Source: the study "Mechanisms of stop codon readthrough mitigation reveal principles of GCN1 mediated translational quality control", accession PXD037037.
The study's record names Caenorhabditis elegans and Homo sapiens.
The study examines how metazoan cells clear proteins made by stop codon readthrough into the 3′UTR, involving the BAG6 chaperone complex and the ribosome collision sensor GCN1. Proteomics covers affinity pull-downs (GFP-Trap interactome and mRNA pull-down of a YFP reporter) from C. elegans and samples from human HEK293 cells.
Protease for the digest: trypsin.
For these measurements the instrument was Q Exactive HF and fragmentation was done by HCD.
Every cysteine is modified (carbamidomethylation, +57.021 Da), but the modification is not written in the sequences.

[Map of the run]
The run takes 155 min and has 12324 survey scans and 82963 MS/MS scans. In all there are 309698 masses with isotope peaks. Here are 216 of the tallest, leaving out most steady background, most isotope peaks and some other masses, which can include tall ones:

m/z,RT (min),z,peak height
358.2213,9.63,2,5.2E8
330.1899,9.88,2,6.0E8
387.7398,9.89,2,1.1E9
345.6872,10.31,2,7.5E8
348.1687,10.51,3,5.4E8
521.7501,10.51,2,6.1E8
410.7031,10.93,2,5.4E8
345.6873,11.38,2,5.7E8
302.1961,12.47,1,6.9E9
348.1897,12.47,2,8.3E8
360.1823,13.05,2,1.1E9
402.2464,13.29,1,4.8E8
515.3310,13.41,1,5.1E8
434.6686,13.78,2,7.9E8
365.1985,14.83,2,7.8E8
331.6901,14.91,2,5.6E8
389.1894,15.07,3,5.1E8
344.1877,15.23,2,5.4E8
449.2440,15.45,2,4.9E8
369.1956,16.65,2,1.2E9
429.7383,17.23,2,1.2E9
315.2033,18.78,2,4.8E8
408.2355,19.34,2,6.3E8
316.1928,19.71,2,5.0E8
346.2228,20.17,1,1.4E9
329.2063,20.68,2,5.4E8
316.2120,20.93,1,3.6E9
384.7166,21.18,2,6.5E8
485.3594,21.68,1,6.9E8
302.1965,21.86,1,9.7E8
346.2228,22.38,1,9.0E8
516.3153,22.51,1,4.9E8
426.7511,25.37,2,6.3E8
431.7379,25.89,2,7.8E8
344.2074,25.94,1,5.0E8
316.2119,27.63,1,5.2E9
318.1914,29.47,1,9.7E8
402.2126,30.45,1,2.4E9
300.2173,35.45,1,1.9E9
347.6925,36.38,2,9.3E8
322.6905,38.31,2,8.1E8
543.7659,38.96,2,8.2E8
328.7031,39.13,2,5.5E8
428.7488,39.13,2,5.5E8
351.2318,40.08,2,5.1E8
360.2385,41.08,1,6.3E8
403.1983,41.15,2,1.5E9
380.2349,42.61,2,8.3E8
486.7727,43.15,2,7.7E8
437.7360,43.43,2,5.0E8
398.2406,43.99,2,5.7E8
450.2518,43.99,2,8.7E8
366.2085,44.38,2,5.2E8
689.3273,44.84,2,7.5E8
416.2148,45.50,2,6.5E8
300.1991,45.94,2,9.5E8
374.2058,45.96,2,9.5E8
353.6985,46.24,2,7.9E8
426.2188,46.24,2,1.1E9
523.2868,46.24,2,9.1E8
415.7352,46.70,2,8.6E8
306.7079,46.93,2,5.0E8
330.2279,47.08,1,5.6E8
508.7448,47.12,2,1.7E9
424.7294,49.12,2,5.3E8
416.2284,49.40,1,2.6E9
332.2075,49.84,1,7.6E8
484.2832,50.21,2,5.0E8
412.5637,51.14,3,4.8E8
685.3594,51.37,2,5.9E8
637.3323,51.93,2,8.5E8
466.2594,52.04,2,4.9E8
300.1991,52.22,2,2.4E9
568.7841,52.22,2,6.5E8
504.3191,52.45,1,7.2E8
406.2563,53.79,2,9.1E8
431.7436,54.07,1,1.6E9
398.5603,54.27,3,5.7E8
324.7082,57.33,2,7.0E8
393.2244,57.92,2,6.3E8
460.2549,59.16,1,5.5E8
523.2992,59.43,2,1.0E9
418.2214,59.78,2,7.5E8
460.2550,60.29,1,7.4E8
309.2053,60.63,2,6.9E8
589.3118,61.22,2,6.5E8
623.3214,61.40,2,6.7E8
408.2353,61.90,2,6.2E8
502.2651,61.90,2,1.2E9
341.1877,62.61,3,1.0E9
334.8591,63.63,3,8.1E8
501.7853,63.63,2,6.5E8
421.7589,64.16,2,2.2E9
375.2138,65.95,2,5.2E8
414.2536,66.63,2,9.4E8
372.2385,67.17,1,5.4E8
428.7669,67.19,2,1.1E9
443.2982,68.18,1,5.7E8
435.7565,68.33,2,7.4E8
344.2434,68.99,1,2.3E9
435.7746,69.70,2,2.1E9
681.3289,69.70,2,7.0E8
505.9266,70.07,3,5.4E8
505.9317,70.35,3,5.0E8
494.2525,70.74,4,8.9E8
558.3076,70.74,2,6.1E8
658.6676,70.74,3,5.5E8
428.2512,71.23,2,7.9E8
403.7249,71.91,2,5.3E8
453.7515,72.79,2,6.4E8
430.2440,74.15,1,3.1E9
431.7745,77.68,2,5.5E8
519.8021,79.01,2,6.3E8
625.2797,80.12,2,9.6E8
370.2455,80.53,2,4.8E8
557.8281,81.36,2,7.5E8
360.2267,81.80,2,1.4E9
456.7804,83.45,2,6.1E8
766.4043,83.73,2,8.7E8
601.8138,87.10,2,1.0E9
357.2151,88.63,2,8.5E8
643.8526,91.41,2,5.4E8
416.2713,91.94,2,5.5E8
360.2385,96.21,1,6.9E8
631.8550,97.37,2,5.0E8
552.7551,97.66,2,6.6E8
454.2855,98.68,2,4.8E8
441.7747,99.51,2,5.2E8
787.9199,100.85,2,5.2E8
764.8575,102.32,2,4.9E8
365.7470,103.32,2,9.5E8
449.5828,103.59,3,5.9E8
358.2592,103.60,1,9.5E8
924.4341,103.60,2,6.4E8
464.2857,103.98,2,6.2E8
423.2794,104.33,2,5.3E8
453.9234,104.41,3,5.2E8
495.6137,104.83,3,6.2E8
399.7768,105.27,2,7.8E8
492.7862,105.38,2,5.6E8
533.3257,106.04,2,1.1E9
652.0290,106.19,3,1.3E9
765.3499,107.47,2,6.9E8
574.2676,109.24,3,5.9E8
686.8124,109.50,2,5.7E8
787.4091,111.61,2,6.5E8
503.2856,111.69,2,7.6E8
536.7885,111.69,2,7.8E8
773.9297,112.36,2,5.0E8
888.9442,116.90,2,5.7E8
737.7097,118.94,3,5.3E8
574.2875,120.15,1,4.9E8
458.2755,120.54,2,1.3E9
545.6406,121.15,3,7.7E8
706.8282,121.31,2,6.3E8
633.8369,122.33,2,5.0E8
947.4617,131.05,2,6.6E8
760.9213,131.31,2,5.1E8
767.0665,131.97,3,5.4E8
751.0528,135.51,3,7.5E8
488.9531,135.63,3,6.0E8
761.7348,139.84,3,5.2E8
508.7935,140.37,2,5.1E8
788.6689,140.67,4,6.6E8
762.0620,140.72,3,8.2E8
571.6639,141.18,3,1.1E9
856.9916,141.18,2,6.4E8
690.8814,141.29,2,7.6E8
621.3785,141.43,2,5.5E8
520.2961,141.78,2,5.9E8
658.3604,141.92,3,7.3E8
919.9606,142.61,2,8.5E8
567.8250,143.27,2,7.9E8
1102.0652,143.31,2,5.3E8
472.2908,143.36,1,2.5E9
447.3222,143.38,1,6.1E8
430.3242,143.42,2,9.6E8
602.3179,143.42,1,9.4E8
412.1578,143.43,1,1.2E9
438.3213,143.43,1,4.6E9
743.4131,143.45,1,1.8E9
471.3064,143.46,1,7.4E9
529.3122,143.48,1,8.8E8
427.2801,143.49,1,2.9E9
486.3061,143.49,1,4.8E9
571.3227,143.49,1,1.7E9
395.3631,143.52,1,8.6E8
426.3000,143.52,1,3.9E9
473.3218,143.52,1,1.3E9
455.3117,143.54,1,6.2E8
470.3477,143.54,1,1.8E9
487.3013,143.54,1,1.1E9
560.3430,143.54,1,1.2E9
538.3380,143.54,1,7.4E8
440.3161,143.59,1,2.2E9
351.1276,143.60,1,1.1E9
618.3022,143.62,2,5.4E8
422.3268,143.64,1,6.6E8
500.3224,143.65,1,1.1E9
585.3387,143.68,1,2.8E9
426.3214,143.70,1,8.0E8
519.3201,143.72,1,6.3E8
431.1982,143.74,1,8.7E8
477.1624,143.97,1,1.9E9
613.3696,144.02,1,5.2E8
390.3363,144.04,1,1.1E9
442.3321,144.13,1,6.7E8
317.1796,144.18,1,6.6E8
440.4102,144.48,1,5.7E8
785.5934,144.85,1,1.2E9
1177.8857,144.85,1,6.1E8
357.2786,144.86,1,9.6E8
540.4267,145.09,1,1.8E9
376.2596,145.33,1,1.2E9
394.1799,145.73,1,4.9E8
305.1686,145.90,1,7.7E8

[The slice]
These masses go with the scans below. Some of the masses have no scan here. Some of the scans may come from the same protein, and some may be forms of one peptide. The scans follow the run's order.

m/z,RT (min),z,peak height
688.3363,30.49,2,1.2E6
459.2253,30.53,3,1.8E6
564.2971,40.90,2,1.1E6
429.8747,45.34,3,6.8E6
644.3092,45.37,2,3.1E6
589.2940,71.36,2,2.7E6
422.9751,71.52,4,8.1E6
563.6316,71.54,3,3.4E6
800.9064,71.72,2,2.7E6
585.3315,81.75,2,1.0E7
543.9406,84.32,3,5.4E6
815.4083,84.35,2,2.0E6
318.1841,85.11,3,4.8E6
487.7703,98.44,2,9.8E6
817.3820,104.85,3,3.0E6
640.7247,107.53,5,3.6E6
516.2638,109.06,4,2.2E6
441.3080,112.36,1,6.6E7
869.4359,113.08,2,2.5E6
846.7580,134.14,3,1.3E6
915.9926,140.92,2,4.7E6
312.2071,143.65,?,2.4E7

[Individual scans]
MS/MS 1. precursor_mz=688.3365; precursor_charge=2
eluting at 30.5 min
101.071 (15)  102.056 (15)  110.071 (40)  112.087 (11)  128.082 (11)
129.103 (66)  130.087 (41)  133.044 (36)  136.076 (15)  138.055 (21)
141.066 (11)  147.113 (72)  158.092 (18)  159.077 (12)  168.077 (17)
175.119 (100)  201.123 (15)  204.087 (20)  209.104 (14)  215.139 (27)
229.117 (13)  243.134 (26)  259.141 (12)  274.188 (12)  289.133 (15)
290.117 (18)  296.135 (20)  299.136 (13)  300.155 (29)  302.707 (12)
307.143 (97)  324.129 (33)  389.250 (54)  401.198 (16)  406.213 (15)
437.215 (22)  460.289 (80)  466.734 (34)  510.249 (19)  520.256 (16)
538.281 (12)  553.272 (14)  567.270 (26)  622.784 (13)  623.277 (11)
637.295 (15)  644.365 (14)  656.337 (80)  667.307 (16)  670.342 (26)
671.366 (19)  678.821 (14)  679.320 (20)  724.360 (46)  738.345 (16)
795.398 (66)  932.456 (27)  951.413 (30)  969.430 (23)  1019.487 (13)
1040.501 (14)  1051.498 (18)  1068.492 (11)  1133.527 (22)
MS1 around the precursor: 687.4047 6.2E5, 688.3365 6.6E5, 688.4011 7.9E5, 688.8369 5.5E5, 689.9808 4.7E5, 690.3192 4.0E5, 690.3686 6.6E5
Candidate sequences:
1. LENSHAGEYTVR - firm
Ion assignments:
* 175.119 = y1 +R
* 274.188 = y2 +V
* 724.360 = y6
* 795.398 = y7 +A
* 932.456 = y8 +H
* 466.734 = y8++
* 1019.487 = y9 +S
* 510.249 = y9++
* 1133.527 = y10 +N
* 567.270 = y10++
* 243.134 = b2 +LE
* 158.092 = y1-NH3
* 622.784 = y11-H2O++
* 623.277 = y11-NH3++
* 215.139 = a2
* 679.320 = precursor-H2O++
* 296.135 = SHA internal
* 102.056 = immonium E
* 110.071 = immonium H
* 112.087 = immonium R-NH3
* 136.076 = immonium Y

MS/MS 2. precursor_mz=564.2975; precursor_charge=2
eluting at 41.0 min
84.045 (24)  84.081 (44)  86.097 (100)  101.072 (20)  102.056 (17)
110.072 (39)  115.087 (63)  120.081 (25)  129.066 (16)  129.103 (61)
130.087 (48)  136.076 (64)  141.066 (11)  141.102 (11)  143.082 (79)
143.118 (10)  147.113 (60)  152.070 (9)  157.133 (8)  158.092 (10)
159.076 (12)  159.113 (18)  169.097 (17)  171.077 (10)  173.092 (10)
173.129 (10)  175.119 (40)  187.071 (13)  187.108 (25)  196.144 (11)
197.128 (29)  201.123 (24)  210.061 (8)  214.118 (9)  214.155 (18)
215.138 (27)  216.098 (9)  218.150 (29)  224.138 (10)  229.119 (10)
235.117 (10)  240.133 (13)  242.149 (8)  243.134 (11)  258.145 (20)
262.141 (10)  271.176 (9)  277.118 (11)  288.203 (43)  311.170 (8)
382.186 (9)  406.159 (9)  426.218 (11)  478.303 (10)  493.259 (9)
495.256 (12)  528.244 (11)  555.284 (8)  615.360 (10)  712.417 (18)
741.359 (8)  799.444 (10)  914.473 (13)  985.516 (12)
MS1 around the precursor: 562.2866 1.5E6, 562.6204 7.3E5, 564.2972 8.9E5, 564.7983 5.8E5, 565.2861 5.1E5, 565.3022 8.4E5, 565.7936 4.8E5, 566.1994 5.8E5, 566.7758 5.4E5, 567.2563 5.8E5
Candidate sequences:
1. AAADSPHFIAK - firm
Ion assignments:
* 147.113 = y1 +K
* 218.150 = y2 +A
* 478.303 = y4 +FI
* 615.360 = y5 +H
* 712.417 = y6 +P
* 799.444 = y7 +S
* 914.473 = y8 +D
* 985.516 = y9 +A
* 493.259 = y9++
* 143.082 = b2 +AA
* 214.118 = b3 +A
* 129.103 = y1-H2O
* 130.087 = y1-NH3
* 201.123 = y2-NH3
* 115.087 = a2
* 159.076 = AD-CO internal
* 187.071 = AD internal
* 235.117 = PH internal
* 382.186 = PHF internal
* 84.081 = immonium K-NH3
* 86.097 = immonium L/I
* 110.072 = immonium H
* 120.081 = immonium F

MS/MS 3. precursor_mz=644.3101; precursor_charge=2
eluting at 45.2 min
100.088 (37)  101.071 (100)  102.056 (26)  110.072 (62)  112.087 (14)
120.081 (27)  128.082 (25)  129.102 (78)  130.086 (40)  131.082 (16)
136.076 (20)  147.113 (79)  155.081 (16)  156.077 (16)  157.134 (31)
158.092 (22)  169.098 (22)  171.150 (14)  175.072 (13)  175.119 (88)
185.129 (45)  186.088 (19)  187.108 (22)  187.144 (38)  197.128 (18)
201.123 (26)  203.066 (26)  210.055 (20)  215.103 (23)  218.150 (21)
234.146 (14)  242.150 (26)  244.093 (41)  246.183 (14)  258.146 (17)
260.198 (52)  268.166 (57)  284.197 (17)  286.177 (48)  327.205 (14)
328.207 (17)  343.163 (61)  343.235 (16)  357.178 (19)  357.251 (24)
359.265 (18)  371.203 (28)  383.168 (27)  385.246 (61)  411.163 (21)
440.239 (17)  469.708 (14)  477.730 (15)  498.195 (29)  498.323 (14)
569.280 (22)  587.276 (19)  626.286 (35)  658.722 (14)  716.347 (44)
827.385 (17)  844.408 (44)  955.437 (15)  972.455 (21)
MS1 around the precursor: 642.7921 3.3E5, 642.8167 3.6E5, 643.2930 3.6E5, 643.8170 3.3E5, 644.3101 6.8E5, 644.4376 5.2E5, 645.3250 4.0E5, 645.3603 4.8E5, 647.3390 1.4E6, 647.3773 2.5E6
Candidate sequences:
1. SDLQQFEQHR - firm
Ion assignments:
* 175.119 = y1 +R
* 440.239 = y3 +QH
* 569.280 = y4 +E
* 716.347 = y5 +F
* 844.408 = y6 +Q
* 972.455 = y7 +Q
* 203.066 = b2 +SD
* 158.092 = y1-NH3
* 827.385 = y6-NH3
* 955.437 = y7-NH3
* 477.730 = y7-H2O++
* 175.072 = a2
* 357.178 = DLQ internal
* 101.071 = immonium Q
* 102.056 = immonium E
* 110.072 = immonium H
* 112.087 = immonium R-NH3
* 120.081 = immonium F

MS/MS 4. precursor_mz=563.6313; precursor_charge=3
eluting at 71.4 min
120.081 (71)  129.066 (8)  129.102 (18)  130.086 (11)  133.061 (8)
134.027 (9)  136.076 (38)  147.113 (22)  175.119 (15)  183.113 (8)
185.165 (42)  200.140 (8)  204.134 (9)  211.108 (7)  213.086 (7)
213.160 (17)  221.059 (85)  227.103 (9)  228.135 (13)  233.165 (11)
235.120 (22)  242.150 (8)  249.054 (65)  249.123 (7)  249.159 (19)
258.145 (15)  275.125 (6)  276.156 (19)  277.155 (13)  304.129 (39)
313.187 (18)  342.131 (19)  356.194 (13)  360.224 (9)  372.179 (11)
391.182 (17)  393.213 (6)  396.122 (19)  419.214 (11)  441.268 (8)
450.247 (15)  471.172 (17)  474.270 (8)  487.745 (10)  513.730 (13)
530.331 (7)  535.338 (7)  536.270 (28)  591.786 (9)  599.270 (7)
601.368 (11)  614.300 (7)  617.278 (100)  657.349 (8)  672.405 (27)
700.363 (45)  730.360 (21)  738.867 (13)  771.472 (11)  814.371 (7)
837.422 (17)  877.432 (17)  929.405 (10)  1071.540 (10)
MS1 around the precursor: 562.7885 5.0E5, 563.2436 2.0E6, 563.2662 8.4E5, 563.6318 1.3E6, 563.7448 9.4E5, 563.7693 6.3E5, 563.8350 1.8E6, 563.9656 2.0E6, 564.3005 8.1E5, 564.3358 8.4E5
Candidate sequences:
1. VLYLEPHHPEGLER - firm
Ion assignments:
* 175.119 = y1 +R
* 474.270 = y4 +GLE
* 700.363 = y6 +PE
* 837.422 = y7 +H
* 419.214 = y7++
* 487.745 = y8++ +H
* 1071.540 = y9 +P
* 536.270 = y9++
* 738.867 = y12++ +YLE
* 213.160 = b2 +VL
* 591.786 = y10-H2O++
* 185.165 = a2
* 372.179 = PHH internal
* 136.076 = immonium Y

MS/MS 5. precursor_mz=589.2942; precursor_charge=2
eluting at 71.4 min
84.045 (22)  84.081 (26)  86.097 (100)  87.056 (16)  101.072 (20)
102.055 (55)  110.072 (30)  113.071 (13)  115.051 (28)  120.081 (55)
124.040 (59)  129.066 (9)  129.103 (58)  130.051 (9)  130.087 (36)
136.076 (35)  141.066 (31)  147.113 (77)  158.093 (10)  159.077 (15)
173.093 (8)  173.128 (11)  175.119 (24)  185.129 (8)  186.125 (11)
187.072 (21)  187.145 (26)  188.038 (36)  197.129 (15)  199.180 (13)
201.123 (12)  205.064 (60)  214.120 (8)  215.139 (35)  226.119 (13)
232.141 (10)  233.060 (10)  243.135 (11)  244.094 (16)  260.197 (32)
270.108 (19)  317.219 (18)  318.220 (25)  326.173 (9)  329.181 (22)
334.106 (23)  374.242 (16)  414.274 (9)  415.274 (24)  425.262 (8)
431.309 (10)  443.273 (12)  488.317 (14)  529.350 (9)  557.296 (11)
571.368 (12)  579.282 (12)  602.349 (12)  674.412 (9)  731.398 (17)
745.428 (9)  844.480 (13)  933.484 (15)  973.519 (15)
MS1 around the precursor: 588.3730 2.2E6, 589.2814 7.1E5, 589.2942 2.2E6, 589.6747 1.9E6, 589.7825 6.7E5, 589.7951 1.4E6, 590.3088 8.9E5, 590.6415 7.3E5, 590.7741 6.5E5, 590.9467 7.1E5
Candidate sequences:
1. GM(+15.99)ELEEVNLK - firm
Ion assignments:
* 147.113 = y1 +K
* 260.197 = y2 +L
* 374.242 = y3 +N
* 602.349 = y5 +EV
* 731.398 = y6 +E
* 844.480 = y7 +L
* 973.519 = y8 +E
* 205.064 = b2 +GM(+15.99)
* 334.106 = b3 +E
* 129.103 = y1-H2O
* 130.087 = y1-NH3
* 141.066 = b2-CH4SO
* 270.108 = b3-CH4SO
* 557.296 = precursor-CH4SO++
* 84.045 = immonium E-H2O
* 84.081 = immonium K-NH3
* 86.097 = immonium L/I
* 87.056 = immonium N
* 102.055 = immonium E

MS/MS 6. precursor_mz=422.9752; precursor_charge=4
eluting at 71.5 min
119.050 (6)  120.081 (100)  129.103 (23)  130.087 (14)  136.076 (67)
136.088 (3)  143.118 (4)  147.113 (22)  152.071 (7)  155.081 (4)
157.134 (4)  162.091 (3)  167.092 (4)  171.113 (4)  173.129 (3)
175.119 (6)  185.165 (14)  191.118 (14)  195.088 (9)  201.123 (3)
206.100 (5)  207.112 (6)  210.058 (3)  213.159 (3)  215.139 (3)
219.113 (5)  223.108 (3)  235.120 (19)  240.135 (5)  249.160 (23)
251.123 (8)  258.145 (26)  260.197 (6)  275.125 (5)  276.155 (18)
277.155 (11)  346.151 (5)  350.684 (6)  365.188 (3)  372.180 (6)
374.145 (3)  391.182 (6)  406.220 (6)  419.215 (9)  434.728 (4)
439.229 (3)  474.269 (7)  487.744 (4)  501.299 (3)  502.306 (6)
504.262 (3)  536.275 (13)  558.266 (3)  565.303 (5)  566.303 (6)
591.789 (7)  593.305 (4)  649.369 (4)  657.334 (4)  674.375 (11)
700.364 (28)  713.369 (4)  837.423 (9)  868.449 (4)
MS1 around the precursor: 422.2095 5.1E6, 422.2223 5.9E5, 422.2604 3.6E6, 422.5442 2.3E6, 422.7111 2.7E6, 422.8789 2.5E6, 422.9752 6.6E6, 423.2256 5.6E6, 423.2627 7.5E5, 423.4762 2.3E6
The same neutral mass as scan 4, in a different charge state and at about the same time. Shared peaks include scan 4's b2, y1, y4, y6, y7, y7++, y8++ and y9++.
Candidate sequences:
1. VLYLEPHHPEGLER - firm
Ion assignments:
* 175.119 = y1 +R
* 474.269 = y4 +GLE
* 700.364 = y6 +PE
* 350.684 = y6++
* 837.423 = y7 +H
* 419.215 = y7++
* 487.744 = y8++ +H
* 536.275 = y9++ +P
* 657.334 = y11++ +LE
* 213.159 = b2 +VL
* 591.789 = y10-H2O++
* 185.165 = a2
* 372.180 = PHH internal
* 136.076 = immonium Y

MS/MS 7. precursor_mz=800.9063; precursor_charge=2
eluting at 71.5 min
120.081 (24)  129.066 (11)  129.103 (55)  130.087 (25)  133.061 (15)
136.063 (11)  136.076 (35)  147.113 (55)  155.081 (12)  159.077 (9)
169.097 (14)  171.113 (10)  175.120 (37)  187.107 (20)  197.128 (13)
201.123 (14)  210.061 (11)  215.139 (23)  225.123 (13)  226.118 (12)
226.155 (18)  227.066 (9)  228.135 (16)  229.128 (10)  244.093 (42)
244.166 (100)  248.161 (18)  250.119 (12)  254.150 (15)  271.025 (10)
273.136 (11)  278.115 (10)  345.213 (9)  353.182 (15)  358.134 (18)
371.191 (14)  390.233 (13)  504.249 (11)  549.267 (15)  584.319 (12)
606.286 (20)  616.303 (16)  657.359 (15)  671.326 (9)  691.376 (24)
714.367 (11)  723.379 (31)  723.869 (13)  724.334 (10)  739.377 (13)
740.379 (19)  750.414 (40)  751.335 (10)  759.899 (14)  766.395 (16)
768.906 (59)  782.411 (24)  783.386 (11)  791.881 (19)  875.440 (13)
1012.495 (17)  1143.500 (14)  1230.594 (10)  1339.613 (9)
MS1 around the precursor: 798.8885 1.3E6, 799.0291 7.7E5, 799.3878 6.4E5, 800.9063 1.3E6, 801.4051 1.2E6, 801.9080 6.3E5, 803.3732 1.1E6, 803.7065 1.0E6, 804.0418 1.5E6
Candidate sequences:
1. EIQFAHSSQDLTPK - firm
Ion assignments:
* 147.113 = y1 +K
* 244.166 = y2 +P
* 345.213 = y3 +T
* 875.440 = y8
* 1012.495 = y9 +H
* 1230.594 = y11 +FA
* 371.191 = b3 +EIQ
* 1143.500 = b10
* 129.103 = y1-H2O
* 130.087 = y1-NH3
* 226.155 = y2-H2O
* 671.326 = y12-NH3++
* 225.123 = b2-H2O
* 353.182 = b3-H2O
* 1339.613 = b12-H2O
* 215.139 = a2
* 791.881 = precursor-H2O++
* 120.081 = immonium F

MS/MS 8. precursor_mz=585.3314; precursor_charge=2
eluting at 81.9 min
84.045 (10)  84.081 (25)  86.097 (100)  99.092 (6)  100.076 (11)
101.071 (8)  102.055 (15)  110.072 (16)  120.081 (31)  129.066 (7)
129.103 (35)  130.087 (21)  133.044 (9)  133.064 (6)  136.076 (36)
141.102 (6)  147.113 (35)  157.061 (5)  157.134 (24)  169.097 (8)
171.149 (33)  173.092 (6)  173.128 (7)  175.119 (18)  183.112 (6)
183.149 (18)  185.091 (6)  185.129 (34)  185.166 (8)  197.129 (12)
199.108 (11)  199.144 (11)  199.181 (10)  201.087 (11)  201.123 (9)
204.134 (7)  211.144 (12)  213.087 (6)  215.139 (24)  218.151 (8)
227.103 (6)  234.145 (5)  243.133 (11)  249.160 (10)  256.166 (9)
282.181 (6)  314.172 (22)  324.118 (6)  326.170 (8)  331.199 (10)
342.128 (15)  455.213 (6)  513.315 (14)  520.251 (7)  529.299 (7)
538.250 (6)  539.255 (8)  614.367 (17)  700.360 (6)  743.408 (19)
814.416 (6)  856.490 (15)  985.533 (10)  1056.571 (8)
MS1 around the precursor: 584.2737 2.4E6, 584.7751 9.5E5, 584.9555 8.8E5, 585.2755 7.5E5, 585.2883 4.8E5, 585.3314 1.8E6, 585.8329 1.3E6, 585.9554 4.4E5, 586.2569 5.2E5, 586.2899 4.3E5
Candidate sequences:
1. IAELETPIQR - firm
Ion assignments:
* 175.119 = y1 +R
* 513.315 = y4 +PIQ
* 614.367 = y5 +T
* 743.408 = y6 +E
* 856.490 = y7 +L
* 985.533 = y8 +E
* 1056.571 = y9 +A
* 185.129 = b2 +IA
* 314.172 = b3 +E
* 157.134 = a2
* 84.045 = immonium E-H2O
* 86.097 = immonium L/I
* 101.071 = immonium Q
* 102.055 = immonium E

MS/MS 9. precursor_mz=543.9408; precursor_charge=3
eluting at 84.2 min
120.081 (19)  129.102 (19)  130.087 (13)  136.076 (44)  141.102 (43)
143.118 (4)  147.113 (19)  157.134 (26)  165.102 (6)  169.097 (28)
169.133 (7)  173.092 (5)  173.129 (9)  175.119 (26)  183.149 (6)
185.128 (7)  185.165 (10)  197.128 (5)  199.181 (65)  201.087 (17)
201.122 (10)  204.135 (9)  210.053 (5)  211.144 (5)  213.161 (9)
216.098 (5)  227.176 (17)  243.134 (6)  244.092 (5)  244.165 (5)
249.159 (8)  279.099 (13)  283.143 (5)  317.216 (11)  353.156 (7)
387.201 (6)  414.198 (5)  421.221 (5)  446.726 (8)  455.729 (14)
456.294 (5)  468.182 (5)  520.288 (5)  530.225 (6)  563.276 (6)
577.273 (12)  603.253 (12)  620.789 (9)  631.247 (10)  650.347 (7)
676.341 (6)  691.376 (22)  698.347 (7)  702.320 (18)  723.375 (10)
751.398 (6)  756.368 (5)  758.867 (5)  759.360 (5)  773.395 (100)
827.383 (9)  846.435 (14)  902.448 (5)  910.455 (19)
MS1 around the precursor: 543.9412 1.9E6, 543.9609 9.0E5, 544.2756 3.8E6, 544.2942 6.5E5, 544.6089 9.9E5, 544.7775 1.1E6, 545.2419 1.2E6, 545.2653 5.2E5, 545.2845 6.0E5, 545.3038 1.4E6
Candidate sequences:
1. ILYDSQHPVSWER - firm
Ion assignments:
* 175.119 = y1 +R
* 577.273 = y4 +SWE
* 676.341 = y5 +V
* 773.395 = y6 +P
* 387.201 = y6++
* 910.455 = y7 +H
* 455.729 = y7++
* 563.276 = y9++ +SQ
* 620.789 = y10++ +D
* 414.198 = y10+++
* 702.320 = y11++ +Y
* 758.867 = y12++ +L
* 227.176 = b2 +IL
* 756.368 = y6-NH3
* 446.726 = y7-H2O++
* 199.181 = a2
* 169.133 = PV-CO internal
* 197.128 = PV internal
* 216.098 = SQ internal
* 279.099 = YD internal
* 353.156 = SQH internal
* 421.221 = HPVS internal
* 468.182 = DSQH internal
* 136.076 = immonium Y

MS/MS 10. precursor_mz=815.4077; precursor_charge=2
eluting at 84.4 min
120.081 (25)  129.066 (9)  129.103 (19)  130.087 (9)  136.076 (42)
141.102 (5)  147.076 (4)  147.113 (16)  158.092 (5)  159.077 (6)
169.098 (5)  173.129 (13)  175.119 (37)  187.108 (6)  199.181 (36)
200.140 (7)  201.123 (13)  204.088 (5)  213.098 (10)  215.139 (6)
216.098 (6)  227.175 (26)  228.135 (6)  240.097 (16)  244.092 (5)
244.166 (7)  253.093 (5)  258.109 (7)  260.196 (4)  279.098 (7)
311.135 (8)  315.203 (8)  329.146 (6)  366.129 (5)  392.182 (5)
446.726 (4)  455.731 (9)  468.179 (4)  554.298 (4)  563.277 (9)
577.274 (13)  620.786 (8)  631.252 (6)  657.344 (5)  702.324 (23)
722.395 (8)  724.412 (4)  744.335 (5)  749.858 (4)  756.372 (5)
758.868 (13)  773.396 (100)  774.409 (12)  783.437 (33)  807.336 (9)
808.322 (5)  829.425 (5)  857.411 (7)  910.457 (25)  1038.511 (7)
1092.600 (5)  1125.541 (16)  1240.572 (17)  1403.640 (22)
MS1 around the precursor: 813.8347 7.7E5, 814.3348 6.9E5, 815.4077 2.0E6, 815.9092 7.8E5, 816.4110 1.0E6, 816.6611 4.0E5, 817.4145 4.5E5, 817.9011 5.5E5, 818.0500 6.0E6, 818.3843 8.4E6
The same neutral mass as scan 9, in a different charge state and at about the same time. Recurring here: scan 9's y4, y6, y7, y7++, y9++, y10++, y11++ and y12++.
Candidate sequences:
1. ILYDSQHPVSWER - firm
Ion assignments:
* 175.119 = y1 +R
* 577.274 = y4 +SWE
* 773.396 = y6 +PV
* 910.457 = y7 +H
* 455.731 = y7++
* 1038.511 = y8 +Q
* 1125.541 = y9 +S
* 563.277 = y9++
* 1240.572 = y10 +D
* 620.786 = y10++
* 1403.640 = y11 +Y
* 702.324 = y11++
* 758.868 = y12++ +L
* 227.175 = b2 +IL
* 857.411 = b7
* 158.092 = y1-NH3
* 756.372 = y6-NH3
* 446.726 = y7-H2O++
* 749.858 = y12-H2O++
* 199.181 = a2
* 829.425 = a7
* 169.098 = VS-H2O internal
* 187.108 = VS internal
* 216.098 = SQ internal
* 279.098 = YD internal
* 366.129 = YDS internal
* 392.182 = LYD internal
* 136.076 = immonium Y

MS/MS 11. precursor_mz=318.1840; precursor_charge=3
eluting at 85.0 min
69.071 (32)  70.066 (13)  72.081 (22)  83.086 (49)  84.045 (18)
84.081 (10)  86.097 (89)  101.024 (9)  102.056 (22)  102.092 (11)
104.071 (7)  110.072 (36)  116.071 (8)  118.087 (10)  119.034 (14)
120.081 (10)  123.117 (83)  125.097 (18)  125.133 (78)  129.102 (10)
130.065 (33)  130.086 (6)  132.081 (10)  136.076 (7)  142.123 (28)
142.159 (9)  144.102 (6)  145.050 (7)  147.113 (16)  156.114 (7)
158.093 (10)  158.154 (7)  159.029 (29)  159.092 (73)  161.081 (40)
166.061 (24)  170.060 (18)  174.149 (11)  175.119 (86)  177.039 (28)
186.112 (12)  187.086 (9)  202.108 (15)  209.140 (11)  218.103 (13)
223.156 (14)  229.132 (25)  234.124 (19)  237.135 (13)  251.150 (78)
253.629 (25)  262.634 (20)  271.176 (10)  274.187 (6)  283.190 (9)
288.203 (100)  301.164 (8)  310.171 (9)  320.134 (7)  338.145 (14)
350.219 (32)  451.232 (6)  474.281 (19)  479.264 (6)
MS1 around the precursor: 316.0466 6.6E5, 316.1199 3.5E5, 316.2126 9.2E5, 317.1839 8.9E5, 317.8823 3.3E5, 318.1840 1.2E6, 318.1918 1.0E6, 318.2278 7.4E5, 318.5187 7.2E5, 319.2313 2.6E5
Candidate sequences:
1. LHVEWLR - good
Ion assignments:
* 175.119 = y1 +R
* 288.203 = y2 +L
* 474.281 = y3 +W
* 251.150 = b2 +LH
* 350.219 = b3 +V
* 479.264 = b4 +E
* 158.093 = y1-NH3
* 271.176 = y2-NH3
* 229.132 = y3-NH3++
* 223.156 = a2
* 209.140 = HV-CO internal
* 237.135 = HV internal
* 72.081 = immonium V
* 84.045 = immonium E-H2O
* 86.097 = immonium L/I
* 102.056 = immonium E
* 110.072 = immonium H
* 159.092 = immonium W

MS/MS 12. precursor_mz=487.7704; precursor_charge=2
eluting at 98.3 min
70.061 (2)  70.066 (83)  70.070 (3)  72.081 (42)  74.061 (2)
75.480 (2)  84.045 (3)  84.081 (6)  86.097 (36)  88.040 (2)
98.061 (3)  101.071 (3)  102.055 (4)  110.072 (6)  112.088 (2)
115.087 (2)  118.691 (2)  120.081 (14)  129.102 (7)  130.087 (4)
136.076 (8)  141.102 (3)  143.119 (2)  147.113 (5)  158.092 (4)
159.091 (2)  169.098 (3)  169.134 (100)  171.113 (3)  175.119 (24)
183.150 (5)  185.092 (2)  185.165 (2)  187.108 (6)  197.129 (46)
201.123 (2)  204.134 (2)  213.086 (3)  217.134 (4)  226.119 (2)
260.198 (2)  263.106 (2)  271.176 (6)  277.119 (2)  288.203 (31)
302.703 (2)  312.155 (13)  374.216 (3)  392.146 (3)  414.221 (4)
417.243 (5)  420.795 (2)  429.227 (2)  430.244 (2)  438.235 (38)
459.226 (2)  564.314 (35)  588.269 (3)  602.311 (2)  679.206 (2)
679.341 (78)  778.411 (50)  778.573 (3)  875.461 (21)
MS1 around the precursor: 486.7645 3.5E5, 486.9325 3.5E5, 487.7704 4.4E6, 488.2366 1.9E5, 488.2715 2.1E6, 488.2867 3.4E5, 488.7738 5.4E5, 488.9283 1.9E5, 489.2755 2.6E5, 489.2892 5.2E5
Candidate sequences:
1. VPVDFEIR - firm
Ion assignments:
* 175.119 = y1 +R
* 288.203 = y2 +I
* 417.243 = y3 +E
* 564.314 = y4 +F
* 679.341 = y5 +D
* 778.411 = y6 +V
* 875.461 = y7 +P
* 438.235 = y7++
* 197.129 = b2 +VP
* 158.092 = y1-NH3
* 271.176 = y2-NH3
* 429.227 = y7-H2O++
* 169.134 = a2
* 277.119 = FE internal
* 312.155 = PVD internal
* 392.146 = DFE internal
* 459.226 = PVDF internal
* 588.269 = PVDFE internal
* 70.066 = immonium P
* 72.081 = immonium V
* 84.045 = immonium E-H2O
* 86.097 = immonium L/I
* 88.040 = immonium D
* 102.055 = immonium E
* 112.088 = immonium R-NH3
* 120.081 = immonium F

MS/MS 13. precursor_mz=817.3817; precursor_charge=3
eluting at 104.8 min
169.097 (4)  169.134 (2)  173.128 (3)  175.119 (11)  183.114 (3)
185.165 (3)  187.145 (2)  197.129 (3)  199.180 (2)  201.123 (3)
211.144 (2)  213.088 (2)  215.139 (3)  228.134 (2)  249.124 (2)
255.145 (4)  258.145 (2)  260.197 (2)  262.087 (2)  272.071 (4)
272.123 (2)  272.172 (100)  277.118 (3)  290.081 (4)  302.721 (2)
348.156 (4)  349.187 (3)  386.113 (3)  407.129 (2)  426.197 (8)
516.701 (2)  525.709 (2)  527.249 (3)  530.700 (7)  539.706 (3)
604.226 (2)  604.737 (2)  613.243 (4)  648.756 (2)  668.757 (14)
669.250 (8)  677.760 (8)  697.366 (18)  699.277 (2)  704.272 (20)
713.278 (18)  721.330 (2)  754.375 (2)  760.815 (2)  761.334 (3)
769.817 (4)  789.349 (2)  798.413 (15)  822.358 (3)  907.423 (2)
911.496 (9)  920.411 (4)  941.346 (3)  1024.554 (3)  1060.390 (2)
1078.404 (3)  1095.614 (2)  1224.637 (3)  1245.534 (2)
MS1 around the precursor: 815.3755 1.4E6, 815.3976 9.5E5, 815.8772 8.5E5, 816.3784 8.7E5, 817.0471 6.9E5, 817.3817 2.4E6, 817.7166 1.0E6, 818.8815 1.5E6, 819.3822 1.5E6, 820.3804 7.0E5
Candidate sequences:
1. ECNEGDHVHFEALITPVNDPR picked at isotope +1 - firm
Ion assignments:
* 175.119 = y1 +R
* 272.172 = y2 +P
* 697.366 = y6
* 349.187 = y6++
* 798.413 = y7 +T
* 911.496 = y8 +I
* 1095.614 = y10 +AL
* 290.081 = b2 +EC
* 941.346 = b8
* 1078.404 = b9 +H
* 539.706 = b9++
* 613.243 = b10++ +F
* 677.760 = b11++ +E
* 713.278 = b12++ +A
* 769.817 = b13++ +L
* 255.145 = y2-NH3
* 272.071 = b2-H2O
* 386.113 = b3-H2O
* 1060.390 = b9-H2O
* 530.700 = b9-H2O++
* 604.226 = b10-H2O++
* 668.757 = b11-H2O++
* 669.250 = b11-NH3++
* 704.272 = b12-H2O++
* 760.815 = b13-H2O++
* 262.087 = a2
* 169.134 = PV-CO internal
* 187.145 = IT-CO internal
* 197.129 = PV internal
* 213.088 = DP internal
* 215.139 = IT internal
* 249.124 = FE-CO internal
* 277.118 = FE internal
* 348.156 = FEA internal
* 426.197 = PVND internal

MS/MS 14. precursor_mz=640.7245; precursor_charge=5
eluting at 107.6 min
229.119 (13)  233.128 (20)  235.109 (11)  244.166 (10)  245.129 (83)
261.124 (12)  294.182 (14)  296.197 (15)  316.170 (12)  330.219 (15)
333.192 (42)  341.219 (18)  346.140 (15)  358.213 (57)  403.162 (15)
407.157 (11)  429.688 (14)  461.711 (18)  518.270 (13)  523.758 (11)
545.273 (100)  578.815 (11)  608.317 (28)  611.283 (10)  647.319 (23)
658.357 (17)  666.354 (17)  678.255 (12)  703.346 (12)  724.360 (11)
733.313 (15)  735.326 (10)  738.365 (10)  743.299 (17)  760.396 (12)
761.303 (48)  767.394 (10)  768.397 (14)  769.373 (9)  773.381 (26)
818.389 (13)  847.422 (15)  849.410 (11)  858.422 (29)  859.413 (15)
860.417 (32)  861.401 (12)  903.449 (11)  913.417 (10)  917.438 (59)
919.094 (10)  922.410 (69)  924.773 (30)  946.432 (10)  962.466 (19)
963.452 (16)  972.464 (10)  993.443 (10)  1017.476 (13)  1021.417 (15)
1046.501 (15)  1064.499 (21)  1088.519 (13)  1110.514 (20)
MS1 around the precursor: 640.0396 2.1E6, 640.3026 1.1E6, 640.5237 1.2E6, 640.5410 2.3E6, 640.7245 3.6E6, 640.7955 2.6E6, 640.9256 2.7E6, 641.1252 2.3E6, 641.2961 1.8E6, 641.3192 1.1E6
Candidate sequences:
1. ITVLPRPSLDYTSQTHGNQQDSLESHFK picked at isotope +1 - good
Ion assignments:
* 294.182 = y2 +FK
* 518.270 = y4 +SH
* 647.319 = y5 +E
* 760.396 = y6 +L
* 847.422 = y7 +S
* 962.466 = y8 +D
* 972.464 = y17++
* 924.773 = y24+++
* 913.417 = y16-NH3++
* 963.452 = y17-H2O++
* 296.197 = b3-H2O

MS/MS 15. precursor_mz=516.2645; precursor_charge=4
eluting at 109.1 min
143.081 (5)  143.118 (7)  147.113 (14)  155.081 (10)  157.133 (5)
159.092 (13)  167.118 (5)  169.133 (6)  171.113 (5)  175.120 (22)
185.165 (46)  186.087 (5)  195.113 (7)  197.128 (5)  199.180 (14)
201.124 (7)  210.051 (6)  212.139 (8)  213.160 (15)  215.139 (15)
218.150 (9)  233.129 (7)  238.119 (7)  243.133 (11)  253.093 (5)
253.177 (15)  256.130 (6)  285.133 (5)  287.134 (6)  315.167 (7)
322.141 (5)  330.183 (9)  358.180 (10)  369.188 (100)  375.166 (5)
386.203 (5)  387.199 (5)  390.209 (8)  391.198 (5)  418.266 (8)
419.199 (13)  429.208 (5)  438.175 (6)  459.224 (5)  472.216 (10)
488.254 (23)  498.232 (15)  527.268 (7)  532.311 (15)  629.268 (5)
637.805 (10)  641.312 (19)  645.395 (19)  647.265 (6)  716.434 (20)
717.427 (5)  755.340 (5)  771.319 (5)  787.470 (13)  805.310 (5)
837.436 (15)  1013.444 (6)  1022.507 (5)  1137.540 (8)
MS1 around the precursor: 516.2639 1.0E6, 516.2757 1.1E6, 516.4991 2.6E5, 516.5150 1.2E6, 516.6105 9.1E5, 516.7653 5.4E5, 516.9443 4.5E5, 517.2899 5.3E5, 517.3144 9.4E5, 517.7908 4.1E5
Candidate sequences:
1. LVIEWFHN(+0.98)GQPVNHTNR - good
Ion assignments:
* 175.120 = y1 +R
* 390.209 = y3 +TN
* 527.268 = y4 +H
* 641.312 = y5 +N
* 837.436 = y7 +PV
* 1022.507 = y9 +GQ
* 1137.540 = y10 +N(+0.98)
* 637.805 = y11++ +H
* 213.160 = b2 +LV
* 185.165 = a2
* 438.175 = HN(+0.98)GQ internal
* 159.092 = immonium W

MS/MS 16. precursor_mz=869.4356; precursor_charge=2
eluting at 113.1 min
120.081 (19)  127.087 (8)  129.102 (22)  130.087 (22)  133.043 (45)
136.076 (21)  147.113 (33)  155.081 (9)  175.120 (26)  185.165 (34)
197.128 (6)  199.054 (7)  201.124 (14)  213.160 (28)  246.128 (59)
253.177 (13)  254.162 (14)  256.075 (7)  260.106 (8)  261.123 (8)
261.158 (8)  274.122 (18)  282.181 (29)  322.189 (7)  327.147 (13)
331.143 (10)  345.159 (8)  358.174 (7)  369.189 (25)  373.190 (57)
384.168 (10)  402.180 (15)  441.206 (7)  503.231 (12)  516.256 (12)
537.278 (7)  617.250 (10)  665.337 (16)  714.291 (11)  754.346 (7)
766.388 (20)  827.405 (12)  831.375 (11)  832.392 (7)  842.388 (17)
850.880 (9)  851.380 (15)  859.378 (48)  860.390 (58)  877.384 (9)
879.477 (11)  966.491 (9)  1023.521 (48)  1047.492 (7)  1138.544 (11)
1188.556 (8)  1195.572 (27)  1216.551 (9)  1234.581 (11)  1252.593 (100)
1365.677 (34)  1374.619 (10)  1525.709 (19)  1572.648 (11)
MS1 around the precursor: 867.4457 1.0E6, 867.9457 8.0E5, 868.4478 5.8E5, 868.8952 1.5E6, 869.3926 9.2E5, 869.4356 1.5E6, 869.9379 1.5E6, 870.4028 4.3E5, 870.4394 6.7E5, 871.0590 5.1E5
Candidate sequences:
1. LVCIGGDGSLTGANTFR - firm
Ion assignments:
* 175.120 = y1 +R
* 322.189 = y2 +F
* 537.278 = y4 +NT
* 665.337 = y6 +GA
* 766.388 = y7 +T
* 879.477 = y8 +L
* 1023.521 = y10 +GS
* 1138.544 = y11 +D
* 1195.572 = y12 +G
* 1252.593 = y13 +G
* 1365.677 = y14 +I
* 1525.709 = y15 +C
* 213.160 = b2 +LV
* 373.190 = b3 +C
* 1234.581 = y13-H2O
* 185.165 = a2
* 201.124 = SL internal
* 246.128 = CI-CO internal
* 260.106 = VC internal
* 274.122 = CI internal
* 331.143 = CIG internal
* 120.081 = immonium F
* 133.043 = immonium C(cam)

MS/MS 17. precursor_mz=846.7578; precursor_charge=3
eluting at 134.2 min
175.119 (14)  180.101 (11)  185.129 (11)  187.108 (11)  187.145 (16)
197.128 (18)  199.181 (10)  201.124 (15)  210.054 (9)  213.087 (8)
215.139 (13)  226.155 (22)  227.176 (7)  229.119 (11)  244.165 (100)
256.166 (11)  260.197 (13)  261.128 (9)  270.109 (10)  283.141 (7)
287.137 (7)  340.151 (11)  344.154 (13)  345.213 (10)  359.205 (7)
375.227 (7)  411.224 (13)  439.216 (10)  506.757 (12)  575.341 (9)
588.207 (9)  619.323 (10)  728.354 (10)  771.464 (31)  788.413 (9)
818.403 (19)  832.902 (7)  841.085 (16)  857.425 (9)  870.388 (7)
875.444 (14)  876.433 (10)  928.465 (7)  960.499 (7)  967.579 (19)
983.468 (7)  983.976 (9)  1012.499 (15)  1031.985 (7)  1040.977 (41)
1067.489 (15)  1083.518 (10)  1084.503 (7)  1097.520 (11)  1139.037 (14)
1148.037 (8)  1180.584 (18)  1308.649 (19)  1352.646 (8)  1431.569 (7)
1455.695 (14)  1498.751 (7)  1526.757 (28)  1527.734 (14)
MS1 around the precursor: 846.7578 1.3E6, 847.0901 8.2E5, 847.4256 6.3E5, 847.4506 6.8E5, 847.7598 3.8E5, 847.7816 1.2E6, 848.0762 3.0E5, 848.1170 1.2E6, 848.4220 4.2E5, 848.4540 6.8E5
Relative to scan 7, this peptide measures about 937.45 Da heavier. Shared peaks include that scan's y2, y3, y8 and y9. Shifted by that mass: that scan's b3 to 1308.649 (b11 here).
Candidate sequences:
1. (-17.03)-QLDVEDVREIQFAHSSQDLTPK - firm
Ion assignments:
* 244.165 = y2 +PK
* 345.213 = y3 +T
* 788.413 = y7
* 875.444 = y8 +S
* 1012.499 = y9 +H
* 506.757 = y9++
* 340.151 = b3 +(-17.03)-QLD
* 439.216 = b4 +V
* 1067.489 = b9
* 1180.584 = b10 +I
* 1308.649 = b11 +Q
* 1455.695 = b12 +F
* 728.354 = b12++
* 1526.757 = b13 +A
* 983.468 = b17++
* 1040.977 = b18++ +D
* 1097.520 = b19++ +L
* 1148.037 = b20++ +T
* 226.155 = y2-H2O
* 857.425 = y8-H2O
* 1031.985 = b18-H2O++
* 1139.037 = b20-H2O++
* 197.128 = a2
* 411.224 = a4
* 1498.751 = a13
* 841.085 = precursor-NH3+++
* 187.145 = LT-CO internal
* 201.124 = LD-CO internal
* 215.139 = LT internal
* 229.119 = LD internal
* 983.976 = b17++ 13C

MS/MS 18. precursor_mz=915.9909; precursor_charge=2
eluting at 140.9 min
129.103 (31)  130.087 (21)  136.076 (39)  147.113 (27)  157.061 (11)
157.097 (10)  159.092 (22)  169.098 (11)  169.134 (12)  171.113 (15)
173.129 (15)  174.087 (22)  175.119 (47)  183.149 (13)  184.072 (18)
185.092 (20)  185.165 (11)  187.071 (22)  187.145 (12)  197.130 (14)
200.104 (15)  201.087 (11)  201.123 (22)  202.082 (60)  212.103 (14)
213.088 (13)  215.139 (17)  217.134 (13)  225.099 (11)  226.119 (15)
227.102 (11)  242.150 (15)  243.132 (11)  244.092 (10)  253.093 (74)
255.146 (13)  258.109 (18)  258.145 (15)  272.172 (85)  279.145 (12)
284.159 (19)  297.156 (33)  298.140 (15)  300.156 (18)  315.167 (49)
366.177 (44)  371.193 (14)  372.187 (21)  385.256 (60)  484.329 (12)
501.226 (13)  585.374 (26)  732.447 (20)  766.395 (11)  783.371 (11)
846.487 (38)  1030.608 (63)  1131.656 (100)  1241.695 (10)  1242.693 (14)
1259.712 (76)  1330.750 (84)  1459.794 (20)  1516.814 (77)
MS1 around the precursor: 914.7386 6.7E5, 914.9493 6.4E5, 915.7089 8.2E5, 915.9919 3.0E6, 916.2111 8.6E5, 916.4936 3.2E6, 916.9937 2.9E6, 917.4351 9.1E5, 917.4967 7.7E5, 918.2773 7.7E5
Candidate sequences:
1. NSLGEAQTIANFTVLPR - firm
Ion assignments:
* 175.119 = y1 +R
* 272.172 = y2 +P
* 385.256 = y3 +L
* 484.329 = y4 +V
* 585.374 = y5 +T
* 732.447 = y6 +F
* 846.487 = y7 +N
* 1030.608 = y9 +IA
* 1131.656 = y10 +T
* 1259.712 = y11 +Q
* 1330.750 = y12 +A
* 1459.794 = y13 +E
* 1516.814 = y14 +G
* 202.082 = b2 +NS
* 315.167 = b3 +L
* 372.187 = b4 +G
* 501.226 = b5 +E
* 255.146 = y2-NH3
* 1241.695 = y11-H2O
* 1242.693 = y11-NH3
* 184.072 = b2-H2O
* 297.156 = b3-H2O
* 298.140 = b3-NH3
* 783.371 = b8-H2O
* 174.087 = a2
* 171.113 = LG internal
* 173.129 = SL-CO internal
* 187.071 = GE internal
* 187.145 = TI-CO internal
* 197.130 = TI-H2O internal
* 200.104 = AQ internal
* 201.087 = EA internal
* 201.123 = SL internal
* 215.139 = TI internal
* 258.109 = GEA internal
* 258.145 = SLG internal
* 300.156 = LGE internal
* 371.193 = LGEA internal

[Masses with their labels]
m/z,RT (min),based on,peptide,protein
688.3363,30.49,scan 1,LENSHAGEYTVR,ketn-1
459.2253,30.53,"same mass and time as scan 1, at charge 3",LENSHAGEYTVR,ketn-1
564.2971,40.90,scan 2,AAADSPHFIAK,ketn-1
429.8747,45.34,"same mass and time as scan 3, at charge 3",SDLQQFEQHR,ketn-1
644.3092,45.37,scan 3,SDLQQFEQHR,ketn-1
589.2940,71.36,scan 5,GM(+15.99)ELEEVNLK,ketn-1
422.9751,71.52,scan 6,VLYLEPHHPEGLER,ketn-1
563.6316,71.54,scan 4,VLYLEPHHPEGLER,ketn-1
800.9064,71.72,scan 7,EIQFAHSSQDLTPK,ketn-1
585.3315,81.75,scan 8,IAELETPIQR,ketn-1
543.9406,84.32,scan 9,ILYDSQHPVSWER,ketn-1
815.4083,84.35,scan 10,ILYDSQHPVSWER,ketn-1
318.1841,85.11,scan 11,LHVEWLR,ketn-1
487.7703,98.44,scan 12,VPVDFEIR,mif-2
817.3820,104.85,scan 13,ECNEGDHVHFEALITPVNDPR picked at isotope +1,ketn-1
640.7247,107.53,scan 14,ITVLPRPSLDYTSQTHGNQQDSLESHFK picked at isotope +1,ketn-1
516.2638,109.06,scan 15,LVIEWFHN(+0.98)GQPVNHTNR,ketn-1
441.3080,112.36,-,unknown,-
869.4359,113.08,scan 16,LVCIGGDGSLTGANTFR,pfk-1.1
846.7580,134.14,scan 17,(-17.03)-QLDVEDVREIQFAHSSQDLTPK,ketn-1
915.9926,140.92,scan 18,NSLGEAQTIANFTVLPR,ketn-1
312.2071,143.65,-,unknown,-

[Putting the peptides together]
- Scans 1, 2, 3, 4, 5, 6, 7, 8, 9, 10, 11, 13, 14, 15, 17 and 18: 14 peptides of Kettin homolog (ketn-1, V6CLP5). These scans cover residues 1160-1191, 1425-1438, 1839-1848, 2338-2354, 2885-2897, 3061-3081, 3616-3632, 3854-3860, 3912-3939, 4284-4293, 4608-4619 and 4867-4877 of its 4963 residues.